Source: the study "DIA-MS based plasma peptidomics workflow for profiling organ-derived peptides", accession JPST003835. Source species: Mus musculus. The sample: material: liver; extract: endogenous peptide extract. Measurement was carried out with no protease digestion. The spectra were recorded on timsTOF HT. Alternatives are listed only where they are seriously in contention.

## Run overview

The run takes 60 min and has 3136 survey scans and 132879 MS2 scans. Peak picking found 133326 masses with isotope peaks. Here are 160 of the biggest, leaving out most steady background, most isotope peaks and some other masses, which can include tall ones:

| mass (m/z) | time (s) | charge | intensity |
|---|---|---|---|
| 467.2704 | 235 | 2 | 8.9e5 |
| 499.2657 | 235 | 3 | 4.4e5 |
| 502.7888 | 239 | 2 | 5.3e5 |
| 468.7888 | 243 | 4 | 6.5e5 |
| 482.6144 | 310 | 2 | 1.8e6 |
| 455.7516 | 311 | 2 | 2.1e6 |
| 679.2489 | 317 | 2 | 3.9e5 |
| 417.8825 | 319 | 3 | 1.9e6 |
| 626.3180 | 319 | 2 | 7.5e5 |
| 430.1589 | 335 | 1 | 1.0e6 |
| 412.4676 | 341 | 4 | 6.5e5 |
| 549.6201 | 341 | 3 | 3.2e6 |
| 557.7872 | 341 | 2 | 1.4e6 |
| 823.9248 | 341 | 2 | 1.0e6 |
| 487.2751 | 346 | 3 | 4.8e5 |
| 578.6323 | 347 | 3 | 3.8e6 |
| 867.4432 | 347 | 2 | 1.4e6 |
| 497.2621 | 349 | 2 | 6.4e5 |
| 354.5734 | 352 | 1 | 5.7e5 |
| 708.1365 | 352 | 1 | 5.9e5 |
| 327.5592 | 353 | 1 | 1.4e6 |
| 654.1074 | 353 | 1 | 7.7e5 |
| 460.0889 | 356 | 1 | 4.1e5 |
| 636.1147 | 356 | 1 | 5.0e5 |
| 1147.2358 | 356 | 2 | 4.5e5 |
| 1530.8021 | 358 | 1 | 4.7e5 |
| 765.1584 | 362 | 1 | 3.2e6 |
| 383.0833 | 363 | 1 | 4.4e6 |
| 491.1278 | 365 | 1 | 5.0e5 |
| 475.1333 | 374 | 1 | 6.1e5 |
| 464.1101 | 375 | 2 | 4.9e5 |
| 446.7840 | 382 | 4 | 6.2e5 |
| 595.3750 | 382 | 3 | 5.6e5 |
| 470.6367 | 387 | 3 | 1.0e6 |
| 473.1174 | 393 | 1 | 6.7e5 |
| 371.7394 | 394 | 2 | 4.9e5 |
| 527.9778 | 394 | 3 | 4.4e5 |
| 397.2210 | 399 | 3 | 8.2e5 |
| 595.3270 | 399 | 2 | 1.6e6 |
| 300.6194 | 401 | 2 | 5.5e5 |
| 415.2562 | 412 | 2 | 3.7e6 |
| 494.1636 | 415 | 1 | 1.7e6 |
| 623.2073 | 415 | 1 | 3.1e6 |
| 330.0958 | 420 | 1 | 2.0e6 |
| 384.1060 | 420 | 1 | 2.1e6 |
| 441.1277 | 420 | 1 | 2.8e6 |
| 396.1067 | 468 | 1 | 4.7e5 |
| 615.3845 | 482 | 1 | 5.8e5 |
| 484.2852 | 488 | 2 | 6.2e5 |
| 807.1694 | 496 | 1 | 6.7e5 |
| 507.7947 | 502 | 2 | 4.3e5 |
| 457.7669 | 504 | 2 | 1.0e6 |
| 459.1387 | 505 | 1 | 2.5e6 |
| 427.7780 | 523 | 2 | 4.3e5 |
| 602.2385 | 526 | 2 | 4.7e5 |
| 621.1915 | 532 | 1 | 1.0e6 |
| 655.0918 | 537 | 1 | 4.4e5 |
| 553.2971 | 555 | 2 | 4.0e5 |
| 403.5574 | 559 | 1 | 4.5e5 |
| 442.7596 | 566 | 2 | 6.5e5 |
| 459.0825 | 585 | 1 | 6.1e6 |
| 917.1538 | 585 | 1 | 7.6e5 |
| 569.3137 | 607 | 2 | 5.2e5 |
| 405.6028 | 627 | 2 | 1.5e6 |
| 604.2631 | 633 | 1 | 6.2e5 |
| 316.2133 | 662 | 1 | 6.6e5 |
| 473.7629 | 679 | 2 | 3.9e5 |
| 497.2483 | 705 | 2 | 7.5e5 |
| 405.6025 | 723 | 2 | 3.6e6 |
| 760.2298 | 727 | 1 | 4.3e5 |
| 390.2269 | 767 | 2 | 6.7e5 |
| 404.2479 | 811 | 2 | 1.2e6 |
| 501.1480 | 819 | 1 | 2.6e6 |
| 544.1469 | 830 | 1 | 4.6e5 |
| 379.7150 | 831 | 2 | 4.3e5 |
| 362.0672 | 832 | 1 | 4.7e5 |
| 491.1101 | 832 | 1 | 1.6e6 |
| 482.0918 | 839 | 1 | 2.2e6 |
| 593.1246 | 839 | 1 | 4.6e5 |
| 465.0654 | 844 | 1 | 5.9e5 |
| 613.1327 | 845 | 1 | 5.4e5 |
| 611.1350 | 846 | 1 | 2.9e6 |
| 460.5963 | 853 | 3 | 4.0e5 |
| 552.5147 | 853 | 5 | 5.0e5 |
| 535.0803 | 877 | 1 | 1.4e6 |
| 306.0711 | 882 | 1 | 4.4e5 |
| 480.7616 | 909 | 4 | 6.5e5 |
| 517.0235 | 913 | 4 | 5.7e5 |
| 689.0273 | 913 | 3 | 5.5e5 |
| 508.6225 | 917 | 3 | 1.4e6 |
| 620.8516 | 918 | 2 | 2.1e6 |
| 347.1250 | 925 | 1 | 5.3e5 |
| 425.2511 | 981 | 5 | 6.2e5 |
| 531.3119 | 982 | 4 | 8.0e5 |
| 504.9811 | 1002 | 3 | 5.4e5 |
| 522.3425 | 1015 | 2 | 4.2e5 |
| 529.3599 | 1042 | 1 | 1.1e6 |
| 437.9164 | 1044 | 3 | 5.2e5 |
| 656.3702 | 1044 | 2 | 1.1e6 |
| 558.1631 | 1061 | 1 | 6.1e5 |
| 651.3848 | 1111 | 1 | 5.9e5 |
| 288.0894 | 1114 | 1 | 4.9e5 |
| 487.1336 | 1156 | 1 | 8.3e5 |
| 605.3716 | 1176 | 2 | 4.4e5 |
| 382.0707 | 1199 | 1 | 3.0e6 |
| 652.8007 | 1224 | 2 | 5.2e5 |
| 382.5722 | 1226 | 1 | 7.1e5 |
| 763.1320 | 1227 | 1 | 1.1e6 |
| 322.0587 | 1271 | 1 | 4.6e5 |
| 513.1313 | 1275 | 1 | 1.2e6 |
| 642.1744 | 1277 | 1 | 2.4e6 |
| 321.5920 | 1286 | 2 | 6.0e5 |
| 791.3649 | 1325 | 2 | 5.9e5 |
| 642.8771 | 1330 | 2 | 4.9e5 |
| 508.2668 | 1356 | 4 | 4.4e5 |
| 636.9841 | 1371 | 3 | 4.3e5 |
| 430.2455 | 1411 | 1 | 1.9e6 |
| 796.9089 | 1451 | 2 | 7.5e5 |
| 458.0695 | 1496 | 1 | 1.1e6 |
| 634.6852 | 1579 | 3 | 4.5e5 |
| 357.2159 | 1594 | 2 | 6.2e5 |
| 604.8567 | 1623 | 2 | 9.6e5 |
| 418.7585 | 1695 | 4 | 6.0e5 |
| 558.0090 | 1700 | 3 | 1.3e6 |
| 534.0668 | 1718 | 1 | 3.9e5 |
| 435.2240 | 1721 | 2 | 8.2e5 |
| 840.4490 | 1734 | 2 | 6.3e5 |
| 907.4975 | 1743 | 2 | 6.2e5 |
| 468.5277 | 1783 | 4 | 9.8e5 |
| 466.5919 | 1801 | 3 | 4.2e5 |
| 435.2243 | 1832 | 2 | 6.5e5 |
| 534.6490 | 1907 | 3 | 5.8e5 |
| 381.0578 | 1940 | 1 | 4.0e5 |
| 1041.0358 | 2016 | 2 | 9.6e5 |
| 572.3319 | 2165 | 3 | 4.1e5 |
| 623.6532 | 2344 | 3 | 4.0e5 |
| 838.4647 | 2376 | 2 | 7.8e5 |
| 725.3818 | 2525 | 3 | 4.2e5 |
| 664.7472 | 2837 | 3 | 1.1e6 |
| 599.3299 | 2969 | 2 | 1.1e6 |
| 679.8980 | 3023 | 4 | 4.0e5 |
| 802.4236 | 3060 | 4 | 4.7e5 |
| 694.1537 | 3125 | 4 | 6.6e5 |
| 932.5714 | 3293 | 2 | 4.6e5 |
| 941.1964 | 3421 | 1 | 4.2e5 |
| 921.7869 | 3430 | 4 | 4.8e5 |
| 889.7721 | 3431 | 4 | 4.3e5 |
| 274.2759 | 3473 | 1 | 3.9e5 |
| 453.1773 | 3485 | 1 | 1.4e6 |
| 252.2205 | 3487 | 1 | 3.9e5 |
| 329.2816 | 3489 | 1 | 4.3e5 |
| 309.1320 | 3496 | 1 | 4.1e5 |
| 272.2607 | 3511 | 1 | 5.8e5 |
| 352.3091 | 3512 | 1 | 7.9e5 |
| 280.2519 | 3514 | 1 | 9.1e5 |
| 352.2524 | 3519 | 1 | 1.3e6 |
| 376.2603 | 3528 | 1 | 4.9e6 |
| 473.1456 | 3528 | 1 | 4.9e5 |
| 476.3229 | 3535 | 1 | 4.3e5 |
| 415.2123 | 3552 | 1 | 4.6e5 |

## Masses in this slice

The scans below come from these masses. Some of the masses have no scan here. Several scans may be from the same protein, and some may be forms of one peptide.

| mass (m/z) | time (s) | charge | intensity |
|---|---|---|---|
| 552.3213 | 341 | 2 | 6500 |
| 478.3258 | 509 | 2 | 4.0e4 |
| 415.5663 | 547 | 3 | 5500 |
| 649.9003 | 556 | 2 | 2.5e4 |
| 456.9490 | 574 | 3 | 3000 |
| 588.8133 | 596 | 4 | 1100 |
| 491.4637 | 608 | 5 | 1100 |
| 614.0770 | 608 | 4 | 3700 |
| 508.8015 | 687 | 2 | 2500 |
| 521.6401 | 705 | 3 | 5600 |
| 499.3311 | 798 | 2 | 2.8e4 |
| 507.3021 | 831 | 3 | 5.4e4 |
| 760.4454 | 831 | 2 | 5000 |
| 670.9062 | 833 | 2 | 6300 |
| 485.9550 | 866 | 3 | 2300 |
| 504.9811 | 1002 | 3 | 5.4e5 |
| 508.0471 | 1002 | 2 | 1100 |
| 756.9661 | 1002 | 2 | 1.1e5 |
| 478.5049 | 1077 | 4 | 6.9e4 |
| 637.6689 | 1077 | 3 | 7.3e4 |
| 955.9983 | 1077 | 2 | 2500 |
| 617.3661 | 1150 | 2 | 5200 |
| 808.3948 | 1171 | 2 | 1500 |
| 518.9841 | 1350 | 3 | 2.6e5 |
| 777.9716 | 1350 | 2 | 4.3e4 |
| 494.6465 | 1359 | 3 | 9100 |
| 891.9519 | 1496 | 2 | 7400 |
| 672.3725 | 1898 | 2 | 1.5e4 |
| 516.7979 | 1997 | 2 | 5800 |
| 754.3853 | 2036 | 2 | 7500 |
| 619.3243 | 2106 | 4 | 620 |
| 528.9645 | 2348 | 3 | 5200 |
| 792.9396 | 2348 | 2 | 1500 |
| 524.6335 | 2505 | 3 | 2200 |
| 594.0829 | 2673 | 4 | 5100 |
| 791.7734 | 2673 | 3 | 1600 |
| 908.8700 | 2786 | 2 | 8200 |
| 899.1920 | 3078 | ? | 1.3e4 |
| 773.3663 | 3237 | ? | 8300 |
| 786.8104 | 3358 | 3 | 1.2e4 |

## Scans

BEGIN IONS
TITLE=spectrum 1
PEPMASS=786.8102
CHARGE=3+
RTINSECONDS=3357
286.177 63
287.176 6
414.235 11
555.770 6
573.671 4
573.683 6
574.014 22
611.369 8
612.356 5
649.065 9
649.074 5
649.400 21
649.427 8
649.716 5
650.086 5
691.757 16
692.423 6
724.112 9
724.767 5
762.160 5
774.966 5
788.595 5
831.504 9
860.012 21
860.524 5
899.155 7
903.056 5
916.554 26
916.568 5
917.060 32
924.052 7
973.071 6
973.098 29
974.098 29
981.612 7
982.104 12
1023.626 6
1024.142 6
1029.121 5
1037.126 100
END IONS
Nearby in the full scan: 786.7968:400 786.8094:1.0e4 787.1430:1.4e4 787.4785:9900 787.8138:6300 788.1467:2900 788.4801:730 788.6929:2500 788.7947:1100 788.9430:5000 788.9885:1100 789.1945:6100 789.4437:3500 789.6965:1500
Best match: KVFPPNLEKPTLAIIGLIQPLG [90%]
Ion assignments: y3+ = 286.177, y4+ = 414.235, b14++ = 774.966, b15++ = 831.504, b16++ = 860.012, b17++ = 916.554, b17++ iso1 = 917.060, b18++ = 973.098, b19++ = 1037.126

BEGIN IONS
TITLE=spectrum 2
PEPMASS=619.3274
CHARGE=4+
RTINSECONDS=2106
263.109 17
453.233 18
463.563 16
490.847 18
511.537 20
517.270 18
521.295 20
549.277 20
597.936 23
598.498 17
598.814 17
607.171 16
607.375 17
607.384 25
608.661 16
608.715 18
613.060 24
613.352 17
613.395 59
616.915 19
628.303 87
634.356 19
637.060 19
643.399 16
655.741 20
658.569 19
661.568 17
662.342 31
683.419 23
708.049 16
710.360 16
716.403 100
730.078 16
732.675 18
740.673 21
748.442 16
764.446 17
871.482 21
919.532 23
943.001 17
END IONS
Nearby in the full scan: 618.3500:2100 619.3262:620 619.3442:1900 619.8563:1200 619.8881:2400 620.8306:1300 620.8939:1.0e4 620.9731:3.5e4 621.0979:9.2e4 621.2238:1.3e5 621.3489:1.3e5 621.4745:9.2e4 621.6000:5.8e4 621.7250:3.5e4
Best match: DAAKNQVAMNPTNTVFDAKRLIG [60%]
Ion assignments: b6+ = 628.303, b7-NH3+ = 710.360, y13++ = 716.403, y8+ = 919.532

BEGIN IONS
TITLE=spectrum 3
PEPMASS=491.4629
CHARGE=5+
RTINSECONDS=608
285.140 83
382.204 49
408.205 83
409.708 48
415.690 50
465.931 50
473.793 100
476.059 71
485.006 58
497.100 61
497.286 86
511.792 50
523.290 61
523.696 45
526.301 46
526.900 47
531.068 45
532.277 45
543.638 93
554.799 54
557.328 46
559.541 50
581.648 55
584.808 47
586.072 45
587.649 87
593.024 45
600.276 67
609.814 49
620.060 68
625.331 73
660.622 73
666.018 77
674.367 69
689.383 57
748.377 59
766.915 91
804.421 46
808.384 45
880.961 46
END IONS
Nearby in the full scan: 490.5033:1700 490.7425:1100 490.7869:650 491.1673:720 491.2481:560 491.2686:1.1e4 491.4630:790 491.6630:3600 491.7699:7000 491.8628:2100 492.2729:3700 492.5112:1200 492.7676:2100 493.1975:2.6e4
Best match: TTKQSFDLSVKAQYKKNSDKH [90%]
Ion assignments: y15+++ = 587.649, y5+ = 600.276, y10++ = 609.814, y13++ = 766.915, b7+ = 808.384, y15++ = 880.961

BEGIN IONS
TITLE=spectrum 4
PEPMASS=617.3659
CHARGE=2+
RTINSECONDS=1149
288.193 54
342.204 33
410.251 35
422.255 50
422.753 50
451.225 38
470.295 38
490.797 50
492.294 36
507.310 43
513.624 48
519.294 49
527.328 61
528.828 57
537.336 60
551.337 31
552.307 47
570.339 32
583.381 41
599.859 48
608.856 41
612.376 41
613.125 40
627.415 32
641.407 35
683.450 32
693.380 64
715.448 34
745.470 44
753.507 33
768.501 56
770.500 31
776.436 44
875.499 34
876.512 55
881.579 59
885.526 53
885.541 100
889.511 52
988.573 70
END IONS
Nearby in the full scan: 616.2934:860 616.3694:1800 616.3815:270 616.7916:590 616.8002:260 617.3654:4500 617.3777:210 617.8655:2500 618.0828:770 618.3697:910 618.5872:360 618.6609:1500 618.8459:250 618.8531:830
Best match: GYKAVKEVLLN [99%]
Ion assignments: y3-NH3+ = 342.204, internal KEVL = 470.295, b5+ = 519.294, b10++ = 551.337, prec-NH3++ = 608.856, b7+ = 776.436, b8+ = 875.499, y8+ = 885.541

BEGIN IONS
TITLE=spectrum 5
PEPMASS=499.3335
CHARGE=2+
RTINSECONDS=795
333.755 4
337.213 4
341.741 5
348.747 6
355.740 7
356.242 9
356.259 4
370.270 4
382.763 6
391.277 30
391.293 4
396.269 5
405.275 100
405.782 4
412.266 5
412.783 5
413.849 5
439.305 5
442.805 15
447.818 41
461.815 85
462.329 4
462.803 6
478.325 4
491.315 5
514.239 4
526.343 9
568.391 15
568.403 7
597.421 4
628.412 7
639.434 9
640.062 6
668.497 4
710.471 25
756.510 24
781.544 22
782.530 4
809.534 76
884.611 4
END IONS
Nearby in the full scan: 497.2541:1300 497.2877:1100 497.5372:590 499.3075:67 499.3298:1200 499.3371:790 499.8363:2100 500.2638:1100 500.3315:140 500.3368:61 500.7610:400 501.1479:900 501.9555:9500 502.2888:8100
Best match: [Acetyl]-AKKRIAVIG [99%]
Ion assignments: b6++ = 355.740, b7-H2O++ = 396.269, b7++ = 405.275, y8++ = 442.805, b8++ = 461.815, b4+ = 526.343, y6+ = 628.412, b5+ = 639.434, b6+ = 710.471, y7+ = 756.510, a7+ = 781.544, b7+ = 809.534, y8+ = 884.611

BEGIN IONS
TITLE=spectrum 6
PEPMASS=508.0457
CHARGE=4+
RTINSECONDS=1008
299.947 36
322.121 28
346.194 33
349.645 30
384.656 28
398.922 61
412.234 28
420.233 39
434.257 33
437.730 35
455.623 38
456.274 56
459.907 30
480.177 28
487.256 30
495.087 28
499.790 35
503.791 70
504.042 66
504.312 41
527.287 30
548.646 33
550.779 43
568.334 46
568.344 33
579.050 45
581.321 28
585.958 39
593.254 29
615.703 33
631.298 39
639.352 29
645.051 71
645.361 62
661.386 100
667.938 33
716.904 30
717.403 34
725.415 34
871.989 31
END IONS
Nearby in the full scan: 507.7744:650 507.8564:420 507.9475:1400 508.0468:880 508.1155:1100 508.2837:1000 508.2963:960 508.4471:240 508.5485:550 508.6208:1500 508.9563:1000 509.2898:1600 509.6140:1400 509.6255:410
Best match: PSKGPLQSVQVFGRKKTAT [90%]
Ion assignments: b7-NH3++ = 346.194, prec-NH3++++ = 503.791, prec-NH3++++ iso1 = 504.042, y10++ = 568.334, y17+++ = 615.703, y12++ = 661.386, y13-NH3++ = 716.904, y13-NH3++ iso1 = 717.403, y13++ = 725.415

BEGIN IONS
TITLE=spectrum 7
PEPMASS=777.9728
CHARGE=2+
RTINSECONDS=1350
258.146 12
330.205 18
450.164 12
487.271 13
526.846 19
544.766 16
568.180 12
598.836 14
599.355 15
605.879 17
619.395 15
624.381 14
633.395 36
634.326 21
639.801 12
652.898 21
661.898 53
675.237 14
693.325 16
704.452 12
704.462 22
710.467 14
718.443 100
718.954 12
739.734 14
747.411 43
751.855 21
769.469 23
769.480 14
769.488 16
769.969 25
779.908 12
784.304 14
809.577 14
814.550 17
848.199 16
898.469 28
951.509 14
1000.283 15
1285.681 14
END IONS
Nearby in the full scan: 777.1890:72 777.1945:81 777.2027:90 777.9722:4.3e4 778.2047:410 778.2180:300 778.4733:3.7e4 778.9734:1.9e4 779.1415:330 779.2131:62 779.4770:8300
Best match: [Acetyl]-AKKRIAVIGAGASGLT [90%]
Ion assignments: internal SGL = 258.146, b13-H2O++ = 624.381, b13++ = 633.395, b14-H2O++ = 652.898, b14++ = 661.898, b6+ = 710.467, b15++ = 718.443, prec-NH3++ = 769.469, prec-NH3++ iso1 = 769.969

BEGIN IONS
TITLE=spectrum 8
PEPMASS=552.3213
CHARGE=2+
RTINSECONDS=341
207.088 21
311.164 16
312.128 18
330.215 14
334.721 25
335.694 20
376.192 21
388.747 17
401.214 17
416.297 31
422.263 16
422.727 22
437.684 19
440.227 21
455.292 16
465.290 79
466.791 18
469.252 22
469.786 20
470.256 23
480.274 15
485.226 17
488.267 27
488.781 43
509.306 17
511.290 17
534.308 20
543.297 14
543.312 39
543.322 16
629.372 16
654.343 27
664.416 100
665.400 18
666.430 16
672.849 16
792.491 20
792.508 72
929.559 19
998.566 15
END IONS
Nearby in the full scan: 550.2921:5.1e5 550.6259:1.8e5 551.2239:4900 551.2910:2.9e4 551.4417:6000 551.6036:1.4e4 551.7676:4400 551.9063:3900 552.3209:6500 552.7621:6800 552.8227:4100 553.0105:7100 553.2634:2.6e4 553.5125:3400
Best match: SSHKTFRIK [99%]
Ion assignments: b3+ = 312.128, y3+ = 416.297, b7++ = 422.727, b4+ = 440.227, y7++ = 465.290, b8-H2O++ = 470.256, prec-H2O++ = 543.312, y5+ = 664.416, y6+ = 792.508, y7+ = 929.559

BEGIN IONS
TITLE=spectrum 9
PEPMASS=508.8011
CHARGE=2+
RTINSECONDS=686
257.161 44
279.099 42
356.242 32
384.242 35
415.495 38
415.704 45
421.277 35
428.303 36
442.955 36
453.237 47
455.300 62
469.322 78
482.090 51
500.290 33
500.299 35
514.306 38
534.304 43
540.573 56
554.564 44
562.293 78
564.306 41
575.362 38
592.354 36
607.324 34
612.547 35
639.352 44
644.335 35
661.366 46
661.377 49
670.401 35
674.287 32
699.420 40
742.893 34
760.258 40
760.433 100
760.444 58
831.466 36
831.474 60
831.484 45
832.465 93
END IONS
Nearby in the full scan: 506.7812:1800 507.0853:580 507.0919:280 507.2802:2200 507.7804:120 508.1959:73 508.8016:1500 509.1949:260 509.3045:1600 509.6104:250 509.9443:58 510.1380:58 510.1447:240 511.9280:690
Best match: GKAVVLMGKN [99%]
Ion assignments: b3+ = 257.161, b5+ = 455.300, prec-NH3++ = 500.290, y5+ = 562.293, y6-NH3+ = 644.335, y6+ = 661.366, b7+ = 699.420, y7+ = 760.433, y8+ = 831.474

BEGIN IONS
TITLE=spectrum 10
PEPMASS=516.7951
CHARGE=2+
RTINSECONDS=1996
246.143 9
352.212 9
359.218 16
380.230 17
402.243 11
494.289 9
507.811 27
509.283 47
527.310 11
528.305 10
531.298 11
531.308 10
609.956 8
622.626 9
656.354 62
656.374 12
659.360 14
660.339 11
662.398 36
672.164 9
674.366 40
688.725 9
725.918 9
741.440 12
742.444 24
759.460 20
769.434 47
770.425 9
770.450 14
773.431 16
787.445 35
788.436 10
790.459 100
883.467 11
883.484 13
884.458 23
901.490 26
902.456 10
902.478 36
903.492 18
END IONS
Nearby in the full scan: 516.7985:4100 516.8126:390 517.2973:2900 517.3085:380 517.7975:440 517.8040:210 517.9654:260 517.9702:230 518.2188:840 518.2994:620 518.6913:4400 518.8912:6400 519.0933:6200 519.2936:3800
Best match: EIQRFINL [99%]
Ion assignments: y2+ = 246.143, b4-H2O+ = 509.283, internal RFIN = 531.308, b5-H2O+ = 656.354, y5+ = 662.398, b5+ = 674.366, b6-H2O+ = 769.434, b6-NH3+ = 770.425, y6-NH3+ = 773.431, b6+ = 787.445, y6+ = 790.459, b7-H2O+ = 883.484, b7-NH3+ = 884.458, b7+ = 901.490

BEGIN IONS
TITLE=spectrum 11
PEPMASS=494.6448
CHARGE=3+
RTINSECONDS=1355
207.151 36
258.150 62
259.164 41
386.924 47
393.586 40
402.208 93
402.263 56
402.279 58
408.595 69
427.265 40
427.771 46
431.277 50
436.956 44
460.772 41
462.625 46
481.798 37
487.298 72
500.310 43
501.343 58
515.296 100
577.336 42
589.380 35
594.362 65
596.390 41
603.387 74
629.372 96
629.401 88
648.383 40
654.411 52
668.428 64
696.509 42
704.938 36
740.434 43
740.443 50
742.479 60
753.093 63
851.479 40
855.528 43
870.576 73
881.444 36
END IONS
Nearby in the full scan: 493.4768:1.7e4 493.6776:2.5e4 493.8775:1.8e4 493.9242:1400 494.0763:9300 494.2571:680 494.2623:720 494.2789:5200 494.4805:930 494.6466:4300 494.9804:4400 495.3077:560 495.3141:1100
Best match: GSTRIPKIQKLLQ [99%]
Ion assignments: b5++ = 258.150, b4+ = 402.208, b8++ = 427.265, a5+ = 487.298, y4+ = 501.343, b5+ = 515.296, y5+ = 629.401, b12++ = 668.428, b7+ = 740.443, y6+ = 742.479, y7+ = 870.576

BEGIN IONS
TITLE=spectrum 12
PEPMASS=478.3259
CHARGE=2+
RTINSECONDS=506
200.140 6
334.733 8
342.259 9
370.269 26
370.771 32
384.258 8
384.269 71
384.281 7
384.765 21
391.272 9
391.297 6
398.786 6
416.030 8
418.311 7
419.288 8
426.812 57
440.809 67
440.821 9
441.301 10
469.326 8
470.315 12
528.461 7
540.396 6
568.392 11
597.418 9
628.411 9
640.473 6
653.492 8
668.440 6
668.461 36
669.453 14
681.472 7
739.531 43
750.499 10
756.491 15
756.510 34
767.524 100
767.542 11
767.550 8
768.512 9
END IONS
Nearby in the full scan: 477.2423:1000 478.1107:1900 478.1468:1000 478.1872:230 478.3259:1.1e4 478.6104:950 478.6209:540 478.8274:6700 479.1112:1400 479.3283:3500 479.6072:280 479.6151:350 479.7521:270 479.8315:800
Relative to scan 5, the neutral mass is about 42.02 Da lighter. Shared peaks include that scan's y6+ and y7+. Moved by the same mass, divided by the ion's charge: that scan's b5+ to 597.418, b6+ to 668.461, b6++ to 334.733, b7+ to 767.524, b7++ to 384.269.
Best match: AKKRIAVIG [99%]
Ion assignments: b2+ = 200.140, b6++ = 334.733, b7++ = 384.269, b8++ = 440.809, prec-H2O++ = 469.326, b5+ = 597.418, y6+ = 628.411, b6+ = 668.461, a7+ = 739.531, b7-NH3+ = 750.499, y7+ = 756.510, b7+ = 767.524

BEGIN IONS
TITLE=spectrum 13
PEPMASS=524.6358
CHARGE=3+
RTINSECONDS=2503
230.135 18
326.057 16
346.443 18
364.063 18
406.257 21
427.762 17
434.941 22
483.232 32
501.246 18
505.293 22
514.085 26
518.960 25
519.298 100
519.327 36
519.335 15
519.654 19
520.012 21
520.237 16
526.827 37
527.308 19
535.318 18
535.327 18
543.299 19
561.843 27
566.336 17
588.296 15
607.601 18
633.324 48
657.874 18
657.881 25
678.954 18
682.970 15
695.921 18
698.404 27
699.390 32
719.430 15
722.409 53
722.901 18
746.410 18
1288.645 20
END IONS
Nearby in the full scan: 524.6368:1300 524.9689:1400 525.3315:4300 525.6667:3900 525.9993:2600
Best match: KEFDLLKYIQFK [99%]
Ion assignments: prec-NH3+++ = 518.960, b4+ = 520.237, y8++ = 526.827, y4+ = 535.327, b5+ = 633.324, y10++ = 657.874, y11++ = 722.409, b6+ = 746.410

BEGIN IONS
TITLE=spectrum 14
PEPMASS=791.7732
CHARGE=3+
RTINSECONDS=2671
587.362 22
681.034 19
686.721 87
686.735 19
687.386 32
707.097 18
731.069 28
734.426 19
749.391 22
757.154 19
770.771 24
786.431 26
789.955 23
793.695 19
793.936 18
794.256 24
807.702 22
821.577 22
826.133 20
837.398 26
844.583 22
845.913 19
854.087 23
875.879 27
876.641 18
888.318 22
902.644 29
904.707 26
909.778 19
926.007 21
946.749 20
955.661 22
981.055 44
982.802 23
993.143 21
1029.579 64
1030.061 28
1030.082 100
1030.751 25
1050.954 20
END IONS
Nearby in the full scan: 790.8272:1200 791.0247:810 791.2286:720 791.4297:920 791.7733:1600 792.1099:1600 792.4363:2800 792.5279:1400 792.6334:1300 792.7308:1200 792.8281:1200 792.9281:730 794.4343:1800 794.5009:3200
Best match: AIMPISELQGRWATQVFKGLK [60%]
Ion assignments: y18+++ = 686.721, y12-NH3++ = 687.386, y17++ = 981.055, y18++ = 1029.579, y18++ iso1 = 1030.082

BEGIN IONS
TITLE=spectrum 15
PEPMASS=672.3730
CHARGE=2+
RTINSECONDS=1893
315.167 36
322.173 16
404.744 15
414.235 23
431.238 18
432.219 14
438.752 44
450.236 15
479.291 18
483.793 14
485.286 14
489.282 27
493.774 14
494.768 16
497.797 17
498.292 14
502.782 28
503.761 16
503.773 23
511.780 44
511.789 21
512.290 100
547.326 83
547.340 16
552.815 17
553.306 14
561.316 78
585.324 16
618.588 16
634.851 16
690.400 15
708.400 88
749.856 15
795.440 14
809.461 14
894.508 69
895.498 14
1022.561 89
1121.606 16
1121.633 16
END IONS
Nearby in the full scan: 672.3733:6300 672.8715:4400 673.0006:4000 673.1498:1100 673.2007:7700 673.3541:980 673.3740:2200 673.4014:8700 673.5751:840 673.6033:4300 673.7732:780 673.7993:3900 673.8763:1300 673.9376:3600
Best match: PSKGPLQSVQVFG [99%]
Ion assignments: internal QSV = 315.167, y3+ = 322.173, internal SVQV = 414.235, b9-H2O++ = 438.752, y4+ = 450.236, b10-H2O++ = 502.782, b10++ = 511.789, b11-NH3++ = 552.815, b11++ = 561.316, b12++ = 634.851, b7-H2O+ = 690.400, b7+ = 708.400, b8+ = 795.440, b9+ = 894.508, b10+ = 1022.561, b11+ = 1121.633

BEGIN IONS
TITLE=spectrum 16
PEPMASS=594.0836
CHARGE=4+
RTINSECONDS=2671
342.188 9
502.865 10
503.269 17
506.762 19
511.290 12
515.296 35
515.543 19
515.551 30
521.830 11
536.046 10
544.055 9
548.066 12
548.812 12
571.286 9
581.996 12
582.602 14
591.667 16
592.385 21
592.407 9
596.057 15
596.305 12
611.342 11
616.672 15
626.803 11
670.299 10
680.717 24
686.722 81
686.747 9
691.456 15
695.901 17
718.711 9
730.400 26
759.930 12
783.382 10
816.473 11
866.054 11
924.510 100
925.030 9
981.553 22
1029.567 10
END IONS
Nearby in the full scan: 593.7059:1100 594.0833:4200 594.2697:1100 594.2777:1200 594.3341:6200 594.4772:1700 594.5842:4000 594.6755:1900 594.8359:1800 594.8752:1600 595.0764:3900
Best match: AIMPISELQGRWATQVFKGLK [90%]
Ion assignments: internal QGR = 342.188, y18++++ = 515.296, y18++++ iso1 = 515.543, y18++++ iso1 = 515.551, y5+ = 592.385, y16+++ = 616.672, y18+++ = 686.722, y6+ = 691.456, y12++ = 695.901, y19+++ = 730.400, y13++ = 759.930, y14++ = 816.473, y16++ = 924.510, y18++ = 1029.567

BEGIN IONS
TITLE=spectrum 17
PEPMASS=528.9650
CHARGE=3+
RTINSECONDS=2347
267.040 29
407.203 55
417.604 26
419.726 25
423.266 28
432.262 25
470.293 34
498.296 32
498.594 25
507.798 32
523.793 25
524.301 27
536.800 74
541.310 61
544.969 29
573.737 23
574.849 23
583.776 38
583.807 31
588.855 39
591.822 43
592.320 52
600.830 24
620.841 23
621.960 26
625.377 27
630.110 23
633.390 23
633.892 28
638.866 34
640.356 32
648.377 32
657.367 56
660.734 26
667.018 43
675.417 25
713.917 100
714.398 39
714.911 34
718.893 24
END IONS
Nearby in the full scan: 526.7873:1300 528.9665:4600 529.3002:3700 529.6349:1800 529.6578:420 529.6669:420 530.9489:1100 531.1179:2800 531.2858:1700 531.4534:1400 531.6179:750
Best match: SAILQHFNLKSLVD [90%]
Ion assignments: y9++ = 536.800, y10-H2O++ = 591.822, y10-NH3++ = 592.320, y10++ = 600.830, y11++ = 657.367, y12++ = 713.917

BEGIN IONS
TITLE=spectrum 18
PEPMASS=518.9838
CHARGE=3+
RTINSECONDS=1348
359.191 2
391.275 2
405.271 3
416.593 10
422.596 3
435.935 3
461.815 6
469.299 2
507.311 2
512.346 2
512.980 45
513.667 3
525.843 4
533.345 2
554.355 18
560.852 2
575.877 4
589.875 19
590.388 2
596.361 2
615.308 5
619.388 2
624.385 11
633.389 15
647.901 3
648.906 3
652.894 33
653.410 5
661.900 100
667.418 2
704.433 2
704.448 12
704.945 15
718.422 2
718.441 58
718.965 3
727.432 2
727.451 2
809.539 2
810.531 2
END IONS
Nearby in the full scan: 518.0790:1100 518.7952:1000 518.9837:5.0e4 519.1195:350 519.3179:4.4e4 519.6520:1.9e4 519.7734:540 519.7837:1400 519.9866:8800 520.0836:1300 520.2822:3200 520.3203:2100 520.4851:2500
The same neutral mass as scan 7, at another charge and at about the same time. Recurring here: scan 7's b13++, b14++ and b15++.
Best match: [Acetyl]-AKKRIAVIGAGASGLT [98%]
Ion assignments: y4-H2O+ = 359.191, b7++ = 405.271, b8++ = 461.815, prec-H2O+++ = 512.980, b10++ = 525.843, b11++ = 554.355, b12++ = 589.875, y8-H2O+ = 615.308, b13-H2O++ = 624.385, b13++ = 633.389, b14-H2O++ = 652.894, b14++ = 661.900, b15++ = 718.441, b7+ = 809.539

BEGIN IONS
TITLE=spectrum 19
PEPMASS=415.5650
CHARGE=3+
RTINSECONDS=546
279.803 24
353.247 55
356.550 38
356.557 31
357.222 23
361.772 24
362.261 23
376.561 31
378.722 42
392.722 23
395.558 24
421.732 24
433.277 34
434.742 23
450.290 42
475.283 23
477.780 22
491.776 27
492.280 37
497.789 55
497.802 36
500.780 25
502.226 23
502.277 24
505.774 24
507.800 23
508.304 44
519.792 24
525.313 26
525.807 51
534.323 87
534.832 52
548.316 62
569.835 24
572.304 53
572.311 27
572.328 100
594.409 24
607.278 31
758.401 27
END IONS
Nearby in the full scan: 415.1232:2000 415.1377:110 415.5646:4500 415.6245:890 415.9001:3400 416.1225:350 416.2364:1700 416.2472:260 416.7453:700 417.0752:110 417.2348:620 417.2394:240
Best match: TEDRVRKPLM [99%]
Ion assignments: b7-NH3++ = 434.742, y7++ = 450.290, b8++ = 491.776, b4+ = 502.226, y8++ = 507.800, b9++ = 548.316, y9++ = 572.311

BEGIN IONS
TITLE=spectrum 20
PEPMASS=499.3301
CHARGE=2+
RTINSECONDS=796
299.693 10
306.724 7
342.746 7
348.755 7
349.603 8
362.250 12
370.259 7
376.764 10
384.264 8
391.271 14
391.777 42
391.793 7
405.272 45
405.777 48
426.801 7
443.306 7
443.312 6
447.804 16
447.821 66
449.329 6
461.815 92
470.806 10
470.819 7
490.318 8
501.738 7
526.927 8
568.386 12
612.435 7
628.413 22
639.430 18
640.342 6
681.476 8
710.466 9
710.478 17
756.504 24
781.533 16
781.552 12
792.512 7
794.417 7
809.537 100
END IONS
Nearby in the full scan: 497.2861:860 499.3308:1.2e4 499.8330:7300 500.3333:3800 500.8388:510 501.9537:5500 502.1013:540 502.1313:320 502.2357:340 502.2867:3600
Same precursor as scan 5 and at about the same time. The peaks in common include that scan's b5+, b6+, b7+, b7++, b8++, y6+ and y7+.
Best match: [Acetyl]-AKKRIAVIG [99%]
Ion assignments: b7++ = 405.272, b7++ iso1 = 405.777, b8++ = 461.815, prec-H2O++ = 490.318, y6+ = 628.413, b5+ = 639.430, b6+ = 710.466, y7+ = 756.504, b7-NH3+ = 792.512, b7+ = 809.537

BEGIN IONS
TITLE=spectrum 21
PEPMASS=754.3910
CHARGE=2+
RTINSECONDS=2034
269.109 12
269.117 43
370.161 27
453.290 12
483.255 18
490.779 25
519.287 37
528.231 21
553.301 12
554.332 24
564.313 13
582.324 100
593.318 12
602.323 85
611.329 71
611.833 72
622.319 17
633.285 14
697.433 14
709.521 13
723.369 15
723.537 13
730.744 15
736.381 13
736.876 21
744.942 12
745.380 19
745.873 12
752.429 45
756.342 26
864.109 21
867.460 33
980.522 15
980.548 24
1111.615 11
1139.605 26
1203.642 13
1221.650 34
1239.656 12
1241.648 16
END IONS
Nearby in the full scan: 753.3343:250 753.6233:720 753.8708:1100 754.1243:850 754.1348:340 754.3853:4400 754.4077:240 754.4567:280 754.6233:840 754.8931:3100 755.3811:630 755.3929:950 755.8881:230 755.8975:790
Best match: [Acetyl]-SKGPAVGIDLGTTYS [99%]
Ion assignments: y2+ = 269.109, y3+ = 370.161, b5+ = 483.255, b10++ = 490.779, b11++ = 519.287, y5+ = 528.231, internal PAVGID = 553.301, a6+ = 554.332, b6-H2O+ = 564.313, b6+ = 582.324, b13-H2O++ = 611.329, b13-H2O++ iso1 = 611.833, b7-NH3+ = 622.319, prec-H2O++ = 745.380, prec-NH3++ = 745.873, b8+ = 752.429, y7+ = 756.342, b9+ = 867.460, b10+ = 980.548, b13-H2O+ = 1221.650, b13+ = 1239.656

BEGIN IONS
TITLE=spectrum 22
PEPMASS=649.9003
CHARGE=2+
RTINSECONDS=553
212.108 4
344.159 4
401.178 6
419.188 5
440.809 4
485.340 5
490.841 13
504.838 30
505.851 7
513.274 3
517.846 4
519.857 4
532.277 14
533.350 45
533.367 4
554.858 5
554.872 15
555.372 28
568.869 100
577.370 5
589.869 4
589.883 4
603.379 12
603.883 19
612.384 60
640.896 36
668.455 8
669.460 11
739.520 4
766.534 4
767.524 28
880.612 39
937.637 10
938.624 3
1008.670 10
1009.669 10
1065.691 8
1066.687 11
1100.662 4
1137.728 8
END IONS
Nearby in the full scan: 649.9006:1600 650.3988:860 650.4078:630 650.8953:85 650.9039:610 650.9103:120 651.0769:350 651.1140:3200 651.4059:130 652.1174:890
Compared with scan 12, this peptide measures about 343.15 Da heavier. The peaks in common include that scan's b6+, b7+ and b8++.
Best match: AKKRIAVIGAGASG [99%]
Ion assignments: y5-H2O+ = 344.159, y6-H2O+ = 401.178, y6+ = 419.188, b8++ = 440.809, b10++ = 504.838, y7+ = 532.277, b11++ = 533.350, b12++ = 568.869, b13-H2O++ = 603.379, b13++ = 612.384, prec-H2O++ = 640.896, b6+ = 668.455, b7+ = 767.524, b8+ = 880.612, b9+ = 937.637, b10+ = 1008.670, b10+ iso1 = 1009.669, b11+ = 1065.691

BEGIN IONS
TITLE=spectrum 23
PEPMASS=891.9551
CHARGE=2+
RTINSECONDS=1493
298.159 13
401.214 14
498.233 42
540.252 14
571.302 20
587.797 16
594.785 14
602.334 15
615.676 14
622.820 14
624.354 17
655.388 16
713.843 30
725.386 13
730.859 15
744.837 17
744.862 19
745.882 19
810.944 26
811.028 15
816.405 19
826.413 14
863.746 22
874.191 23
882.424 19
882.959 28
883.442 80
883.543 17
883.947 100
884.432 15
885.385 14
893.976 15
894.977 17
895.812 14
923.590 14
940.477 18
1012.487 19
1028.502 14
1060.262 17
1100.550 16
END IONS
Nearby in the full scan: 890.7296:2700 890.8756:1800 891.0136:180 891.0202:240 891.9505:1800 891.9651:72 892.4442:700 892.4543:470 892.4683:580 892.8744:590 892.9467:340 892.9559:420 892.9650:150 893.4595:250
Best match: PREDRATWKSNYFL [60%]
Ion assignments: b4+ = 498.233, b7+ = 826.413, prec-H2O++ = 882.959, prec-NH3++ = 883.442, prec-NH3++ iso1 = 883.947, b8+ = 1012.487

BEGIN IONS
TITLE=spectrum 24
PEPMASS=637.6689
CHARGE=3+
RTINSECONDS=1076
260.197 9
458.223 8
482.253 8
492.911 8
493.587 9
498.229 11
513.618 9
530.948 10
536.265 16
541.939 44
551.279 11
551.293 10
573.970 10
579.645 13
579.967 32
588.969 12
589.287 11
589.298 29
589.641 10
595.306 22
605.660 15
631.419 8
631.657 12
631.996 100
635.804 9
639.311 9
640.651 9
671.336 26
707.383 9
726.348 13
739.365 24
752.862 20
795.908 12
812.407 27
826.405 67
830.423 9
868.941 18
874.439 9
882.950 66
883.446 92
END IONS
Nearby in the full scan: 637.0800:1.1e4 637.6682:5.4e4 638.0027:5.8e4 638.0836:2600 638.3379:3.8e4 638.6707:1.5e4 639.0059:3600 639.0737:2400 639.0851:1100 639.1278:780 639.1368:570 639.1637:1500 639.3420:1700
Best match: PREDRATWKSNYFLK [90%]
Ion assignments: y2+ = 260.197, b4+ = 498.229, prec-H2O+++ = 631.657, prec-NH3+++ = 631.996, b11++ = 671.336, y11++ = 707.383, b12++ = 752.862, b7+ = 826.405, b14-NH3++ = 874.439, b14++ = 882.950, b14++ iso1 = 883.446

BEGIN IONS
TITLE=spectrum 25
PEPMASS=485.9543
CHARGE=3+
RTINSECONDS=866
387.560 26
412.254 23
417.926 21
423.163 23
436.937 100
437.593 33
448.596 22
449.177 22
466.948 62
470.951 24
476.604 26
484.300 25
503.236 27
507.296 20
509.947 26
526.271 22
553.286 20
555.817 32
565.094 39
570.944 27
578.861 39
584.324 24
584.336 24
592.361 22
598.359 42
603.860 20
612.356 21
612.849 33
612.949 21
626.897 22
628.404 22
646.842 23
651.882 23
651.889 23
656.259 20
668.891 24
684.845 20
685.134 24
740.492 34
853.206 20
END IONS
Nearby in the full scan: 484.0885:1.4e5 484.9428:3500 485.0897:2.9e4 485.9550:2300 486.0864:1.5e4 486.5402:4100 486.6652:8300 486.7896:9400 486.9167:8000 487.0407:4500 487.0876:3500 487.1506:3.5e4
Best match: GPGKWAGARKTILT [90%]
Ion assignments: y13+++ = 466.948, b5+ = 526.271, b11++ = 555.817, b12++ = 612.356, b13++ = 668.891

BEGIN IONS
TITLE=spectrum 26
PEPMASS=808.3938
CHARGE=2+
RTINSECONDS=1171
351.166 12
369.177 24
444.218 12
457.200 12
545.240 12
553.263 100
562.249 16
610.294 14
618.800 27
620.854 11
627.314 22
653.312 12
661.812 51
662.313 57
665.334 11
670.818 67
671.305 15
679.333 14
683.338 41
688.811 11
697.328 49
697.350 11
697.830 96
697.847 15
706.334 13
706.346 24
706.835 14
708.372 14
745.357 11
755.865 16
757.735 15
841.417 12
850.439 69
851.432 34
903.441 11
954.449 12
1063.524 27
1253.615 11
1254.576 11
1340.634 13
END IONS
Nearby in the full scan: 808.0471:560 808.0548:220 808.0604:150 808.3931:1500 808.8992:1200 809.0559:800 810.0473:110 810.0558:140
Best match: PSPSPSPSLSSTQSAVS [90%]
Ion assignments: b4-H2O+ = 351.166, b4+ = 369.177, b6+ = 553.263, y7+ = 679.333, b9+ = 850.439, y11+ = 1063.524, b13+ = 1253.615, b14+ = 1340.634

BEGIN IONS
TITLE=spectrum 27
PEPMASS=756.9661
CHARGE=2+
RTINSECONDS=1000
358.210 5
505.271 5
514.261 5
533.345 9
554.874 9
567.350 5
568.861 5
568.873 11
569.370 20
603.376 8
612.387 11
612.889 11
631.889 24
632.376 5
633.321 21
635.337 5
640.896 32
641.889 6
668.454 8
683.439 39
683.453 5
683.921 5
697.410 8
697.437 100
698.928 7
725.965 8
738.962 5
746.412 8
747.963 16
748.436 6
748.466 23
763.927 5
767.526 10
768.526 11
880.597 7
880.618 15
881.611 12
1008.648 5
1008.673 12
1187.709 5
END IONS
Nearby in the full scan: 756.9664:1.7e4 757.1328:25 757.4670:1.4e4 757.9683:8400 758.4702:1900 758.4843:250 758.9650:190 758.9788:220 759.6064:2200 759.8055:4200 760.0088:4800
Relative to scan 18, this peptide measures about 42.01 Da lighter. Moved by the same mass, divided by the ion's charge: scan 18's b7+ to 767.526, b11++ to 533.345, b12++ to 568.861, b13++ to 612.387, b14++ to 640.896.
Best match: AKKRIAVIGAGASGLT [99%]
Ion assignments: y6+ = 505.271, b11++ = 533.345, b12++ = 568.861, b13-H2O++ = 603.376, b13++ = 612.387, b13++ iso1 = 612.889, b14-H2O++ = 631.889, b14-NH3++ = 632.376, y8+ = 633.321, b14++ = 640.896, b6+ = 668.454, b15++ = 697.437, y9+ = 746.412, prec-H2O++ = 747.963, prec-NH3++ = 748.466, b7+ = 767.526, b8+ = 880.618, b10+ = 1008.673

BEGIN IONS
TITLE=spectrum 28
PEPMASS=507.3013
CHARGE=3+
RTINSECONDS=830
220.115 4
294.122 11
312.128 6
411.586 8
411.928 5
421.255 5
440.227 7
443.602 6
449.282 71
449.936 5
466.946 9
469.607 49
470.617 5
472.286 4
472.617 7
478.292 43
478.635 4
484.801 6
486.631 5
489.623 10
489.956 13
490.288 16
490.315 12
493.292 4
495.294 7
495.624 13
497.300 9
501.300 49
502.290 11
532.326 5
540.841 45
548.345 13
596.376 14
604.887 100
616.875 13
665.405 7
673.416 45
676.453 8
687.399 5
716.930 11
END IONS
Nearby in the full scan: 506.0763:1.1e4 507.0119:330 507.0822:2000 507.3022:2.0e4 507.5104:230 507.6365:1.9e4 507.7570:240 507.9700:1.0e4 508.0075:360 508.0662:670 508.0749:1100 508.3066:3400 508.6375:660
Relative to scan 8, this peptide measures about 416.25 Da heavier. The peaks in common include scan 8's b3+ and b4+. Moved by the same mass, divided by the ion's charge: scan 8's y7++ to 673.416 (y10++ here).
Best match: SSHKTFRIKRFL [99%]
Ion assignments: b3-H2O+ = 294.122, b3+ = 312.128, b4+ = 440.227, y10+++ = 449.282, y11+++ = 478.292, y7++ = 490.315, prec-H2O+++ = 501.300, y8-NH3++ = 532.326, y8++ = 540.841, y9-NH3++ = 596.376, y9++ = 604.887, y10++ = 673.416, y5+ = 676.453, y11++ = 716.930

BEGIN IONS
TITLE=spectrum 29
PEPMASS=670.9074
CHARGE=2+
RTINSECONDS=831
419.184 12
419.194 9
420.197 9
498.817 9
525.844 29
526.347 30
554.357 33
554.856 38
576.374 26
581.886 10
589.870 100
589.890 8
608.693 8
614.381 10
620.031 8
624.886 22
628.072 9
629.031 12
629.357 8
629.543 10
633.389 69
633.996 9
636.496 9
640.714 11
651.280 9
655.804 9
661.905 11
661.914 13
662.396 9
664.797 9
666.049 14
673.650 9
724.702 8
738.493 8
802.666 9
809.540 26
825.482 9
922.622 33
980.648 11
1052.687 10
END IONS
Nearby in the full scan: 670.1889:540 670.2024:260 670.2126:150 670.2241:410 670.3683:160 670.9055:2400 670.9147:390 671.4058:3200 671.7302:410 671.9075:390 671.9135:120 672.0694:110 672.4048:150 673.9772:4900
Compared with scan 22, the neutral mass is about 42.01 Da heavier. Shifted by that mass, divided by the ion's charge: scan 22's b7+ to 809.540, b8+ to 922.622, b10++ to 525.844, b11++ to 554.357, b12++ to 589.870.
Best match: [Acetyl]-AKKRIAVIGAGASG [99%]
Ion assignments: b10++ = 525.844, b4+ = 526.347, b11++ = 554.357, b11++ iso1 = 554.856, b12++ = 589.870, y13++ = 614.381, b13++ = 633.389, prec-H2O++ = 661.905, prec-NH3++ = 662.396, b7+ = 809.540, b8+ = 922.622

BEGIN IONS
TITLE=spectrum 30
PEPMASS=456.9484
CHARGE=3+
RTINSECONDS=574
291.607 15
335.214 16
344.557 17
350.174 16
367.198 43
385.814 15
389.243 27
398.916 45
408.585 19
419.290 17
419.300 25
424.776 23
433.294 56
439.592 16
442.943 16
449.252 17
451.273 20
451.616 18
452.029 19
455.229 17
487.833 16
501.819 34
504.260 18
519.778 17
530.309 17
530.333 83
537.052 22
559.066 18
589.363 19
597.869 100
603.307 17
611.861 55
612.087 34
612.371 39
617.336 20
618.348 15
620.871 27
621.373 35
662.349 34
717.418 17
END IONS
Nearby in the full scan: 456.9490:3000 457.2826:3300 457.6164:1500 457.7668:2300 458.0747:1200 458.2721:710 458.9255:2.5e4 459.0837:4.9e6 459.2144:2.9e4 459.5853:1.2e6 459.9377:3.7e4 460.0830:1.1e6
Best match: QRRIVVLHGYK [99%]
Ion assignments: y3-NH3+ = 350.174, y3+ = 367.198, b7-NH3++ = 424.776, b7++ = 433.294, prec-NH3+++ = 451.273, b8++ = 501.819, y4+ = 504.260, b9++ = 530.333, b10++ = 611.861, y10-NH3++ = 612.371, y5+ = 617.336

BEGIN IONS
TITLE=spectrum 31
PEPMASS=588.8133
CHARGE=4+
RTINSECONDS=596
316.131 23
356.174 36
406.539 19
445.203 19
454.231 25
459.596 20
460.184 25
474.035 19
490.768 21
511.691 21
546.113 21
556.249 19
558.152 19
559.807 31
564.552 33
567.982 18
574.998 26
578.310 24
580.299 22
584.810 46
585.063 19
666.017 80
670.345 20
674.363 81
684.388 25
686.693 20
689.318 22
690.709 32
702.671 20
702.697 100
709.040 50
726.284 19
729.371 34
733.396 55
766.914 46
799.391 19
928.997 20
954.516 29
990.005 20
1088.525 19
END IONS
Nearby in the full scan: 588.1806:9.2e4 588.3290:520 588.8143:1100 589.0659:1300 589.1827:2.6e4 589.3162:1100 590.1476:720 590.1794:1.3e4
Best match: TKQSFDLSVKAQYKKNSDKH [60%]
Ion assignments: y6-NH3++ = 356.174, b8++ = 454.231, b6-H2O+ = 689.318, y13++ = 766.914, y16++ = 954.516

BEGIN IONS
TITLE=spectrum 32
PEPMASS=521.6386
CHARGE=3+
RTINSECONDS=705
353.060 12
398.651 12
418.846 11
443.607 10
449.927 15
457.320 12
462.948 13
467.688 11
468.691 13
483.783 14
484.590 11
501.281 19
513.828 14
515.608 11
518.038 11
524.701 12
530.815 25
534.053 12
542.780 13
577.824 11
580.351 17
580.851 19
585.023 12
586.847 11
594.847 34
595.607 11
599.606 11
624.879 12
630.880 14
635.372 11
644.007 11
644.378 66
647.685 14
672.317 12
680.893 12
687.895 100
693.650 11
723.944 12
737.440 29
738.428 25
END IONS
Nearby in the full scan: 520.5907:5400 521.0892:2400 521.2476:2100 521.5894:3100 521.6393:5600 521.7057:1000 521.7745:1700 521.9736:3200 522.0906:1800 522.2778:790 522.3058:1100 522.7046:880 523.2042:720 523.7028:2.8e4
Best match: SVQVFGRKKTATAVA [90%]
Ion assignments: y12++ = 624.879, b13++ = 687.895, b14++ = 737.440, y14++ = 738.428

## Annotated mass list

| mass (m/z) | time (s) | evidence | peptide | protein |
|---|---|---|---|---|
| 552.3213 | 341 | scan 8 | SSHKTFRIK | Rpl39 |
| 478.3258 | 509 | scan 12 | AKKRIAVIG | Fmo5 |
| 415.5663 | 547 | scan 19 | TEDRVRKPLM | Fmo5 |
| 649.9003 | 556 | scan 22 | AKKRIAVIGAGASG | Fmo5 |
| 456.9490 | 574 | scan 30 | QRRIVVLHGYK | Cyp2e1 |
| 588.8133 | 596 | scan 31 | TKQSFDLSVKAQYKKNSDKH (uncertain) | Apob, if the peptide is right |
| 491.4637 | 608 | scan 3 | TTKQSFDLSVKAQYKKNSDKH | Apob |
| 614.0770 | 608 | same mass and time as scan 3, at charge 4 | TTKQSFDLSVKAQYKKNSDKH | Apob |
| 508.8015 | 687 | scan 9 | GKAVVLMGKN | Rplp0 |
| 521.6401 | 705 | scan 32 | SVQVFGRKKTATAVA | Rps16 |
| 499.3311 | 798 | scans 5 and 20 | [Acetyl]-AKKRIAVIG | Fmo5 |
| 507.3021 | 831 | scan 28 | SSHKTFRIKRFL | Rpl39 |
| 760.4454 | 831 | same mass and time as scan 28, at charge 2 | SSHKTFRIKRFL | Rpl39 |
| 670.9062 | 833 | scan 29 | [Acetyl]-AKKRIAVIGAGASG | Fmo5 |
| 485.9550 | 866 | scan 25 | GPGKWAGARKTILT | Fmo5 |
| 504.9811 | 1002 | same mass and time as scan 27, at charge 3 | AKKRIAVIGAGASGLT | Fmo5 |
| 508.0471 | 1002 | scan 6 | PSKGPLQSVQVFGRKKTAT | Rps16 |
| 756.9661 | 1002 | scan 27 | AKKRIAVIGAGASGLT | Fmo5 |
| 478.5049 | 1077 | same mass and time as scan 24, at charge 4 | PREDRATWKSNYFLK | Rplp0 |
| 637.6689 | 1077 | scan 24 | PREDRATWKSNYFLK | Rplp0 |
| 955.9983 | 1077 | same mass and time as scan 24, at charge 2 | PREDRATWKSNYFLK | Rplp0 |
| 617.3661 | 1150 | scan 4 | GYKAVKEVLLN | Cyp2e1 |
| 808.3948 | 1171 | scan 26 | PSPSPSPSLSSTQSAVS | Ndufs7 |
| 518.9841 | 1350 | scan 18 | [Acetyl]-AKKRIAVIGAGASGLT | Fmo5 |
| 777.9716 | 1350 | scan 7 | [Acetyl]-AKKRIAVIGAGASGLT | Fmo5 |
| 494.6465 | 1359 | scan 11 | GSTRIPKIQKLLQ | Hspa8 (or a close relative) |
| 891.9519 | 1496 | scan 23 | PREDRATWKSNYFL (uncertain) | Rplp0, if the peptide is right |
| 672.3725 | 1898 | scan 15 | PSKGPLQSVQVFG | Rps16 |
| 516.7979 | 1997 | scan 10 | EIQRFINL | Cyp2e1 |
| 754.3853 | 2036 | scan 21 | [Acetyl]-SKGPAVGIDLGTTYS | Hspa8 |
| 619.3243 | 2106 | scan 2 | DAAKNQVAMNPTNTVFDAKRLIG (uncertain) | Hspa8, if the peptide is right |
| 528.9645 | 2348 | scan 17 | SAILQHFNLKSLVD | Cyp2e1 |
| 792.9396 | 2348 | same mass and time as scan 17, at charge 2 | SAILQHFNLKSLVD | Cyp2e1 |
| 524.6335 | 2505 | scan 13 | KEFDLLKYIQFK | Fmo5 |
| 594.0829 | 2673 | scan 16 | AIMPISELQGRWATQVFKGLK | Fmo5 |
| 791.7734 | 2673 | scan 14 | AIMPISELQGRWATQVFKGLK (uncertain) | Fmo5, if the peptide is right |
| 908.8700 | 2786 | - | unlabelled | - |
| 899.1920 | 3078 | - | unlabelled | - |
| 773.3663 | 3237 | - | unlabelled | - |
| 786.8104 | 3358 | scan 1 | KVFPPNLEKPTLAIIGLIQPLG | Fmo5 |

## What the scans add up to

- Scans 1, 5, 7, 12, 13, 16, 18, 19, 20, 22, 25, 27 and 29: 8 peptides of Flavin-containing monooxygenase 5 (Fmo5, P97872). These scans cover residues 2-17, 97-108, 355-397 and 477-500 of its 533 residues. Scan 14 may belong here too.
- Scans 4, 10, 17 and 30: 4 peptides of Cytochrome P450 2E1 (Cyp2e1, Q05421). These scans cover residues 74-92, 356-363 and 452-465 of its 493 residues.
- Scans 6, 15 and 32: 3 peptides of Small ribosomal subunit protein uS9 (Rps16, P14131). These scans cover residues 2-23 of its 146 residues.
- Scans 8 and 28: 2 peptides of Large ribosomal subunit protein eL39 (Rpl39, P62892). These scans cover residues 2-13 of its 51 residues.
- Scans 9 and 24: 2 peptides of Large ribosomal subunit protein uL10 (Rplp0, P14869). These scans cover residues 2-16 and 49-58 of its 317 residues. Scan 23 may belong here too.
- Scans 11 and 21: 2 peptides of Heat shock cognate 71 kDa protein (Hspa8, P63017). These scans cover residues 2-16 and 339-351 of its 646 residues. 1 of the peptides could also come from a close relative. Scan 2 may belong here too.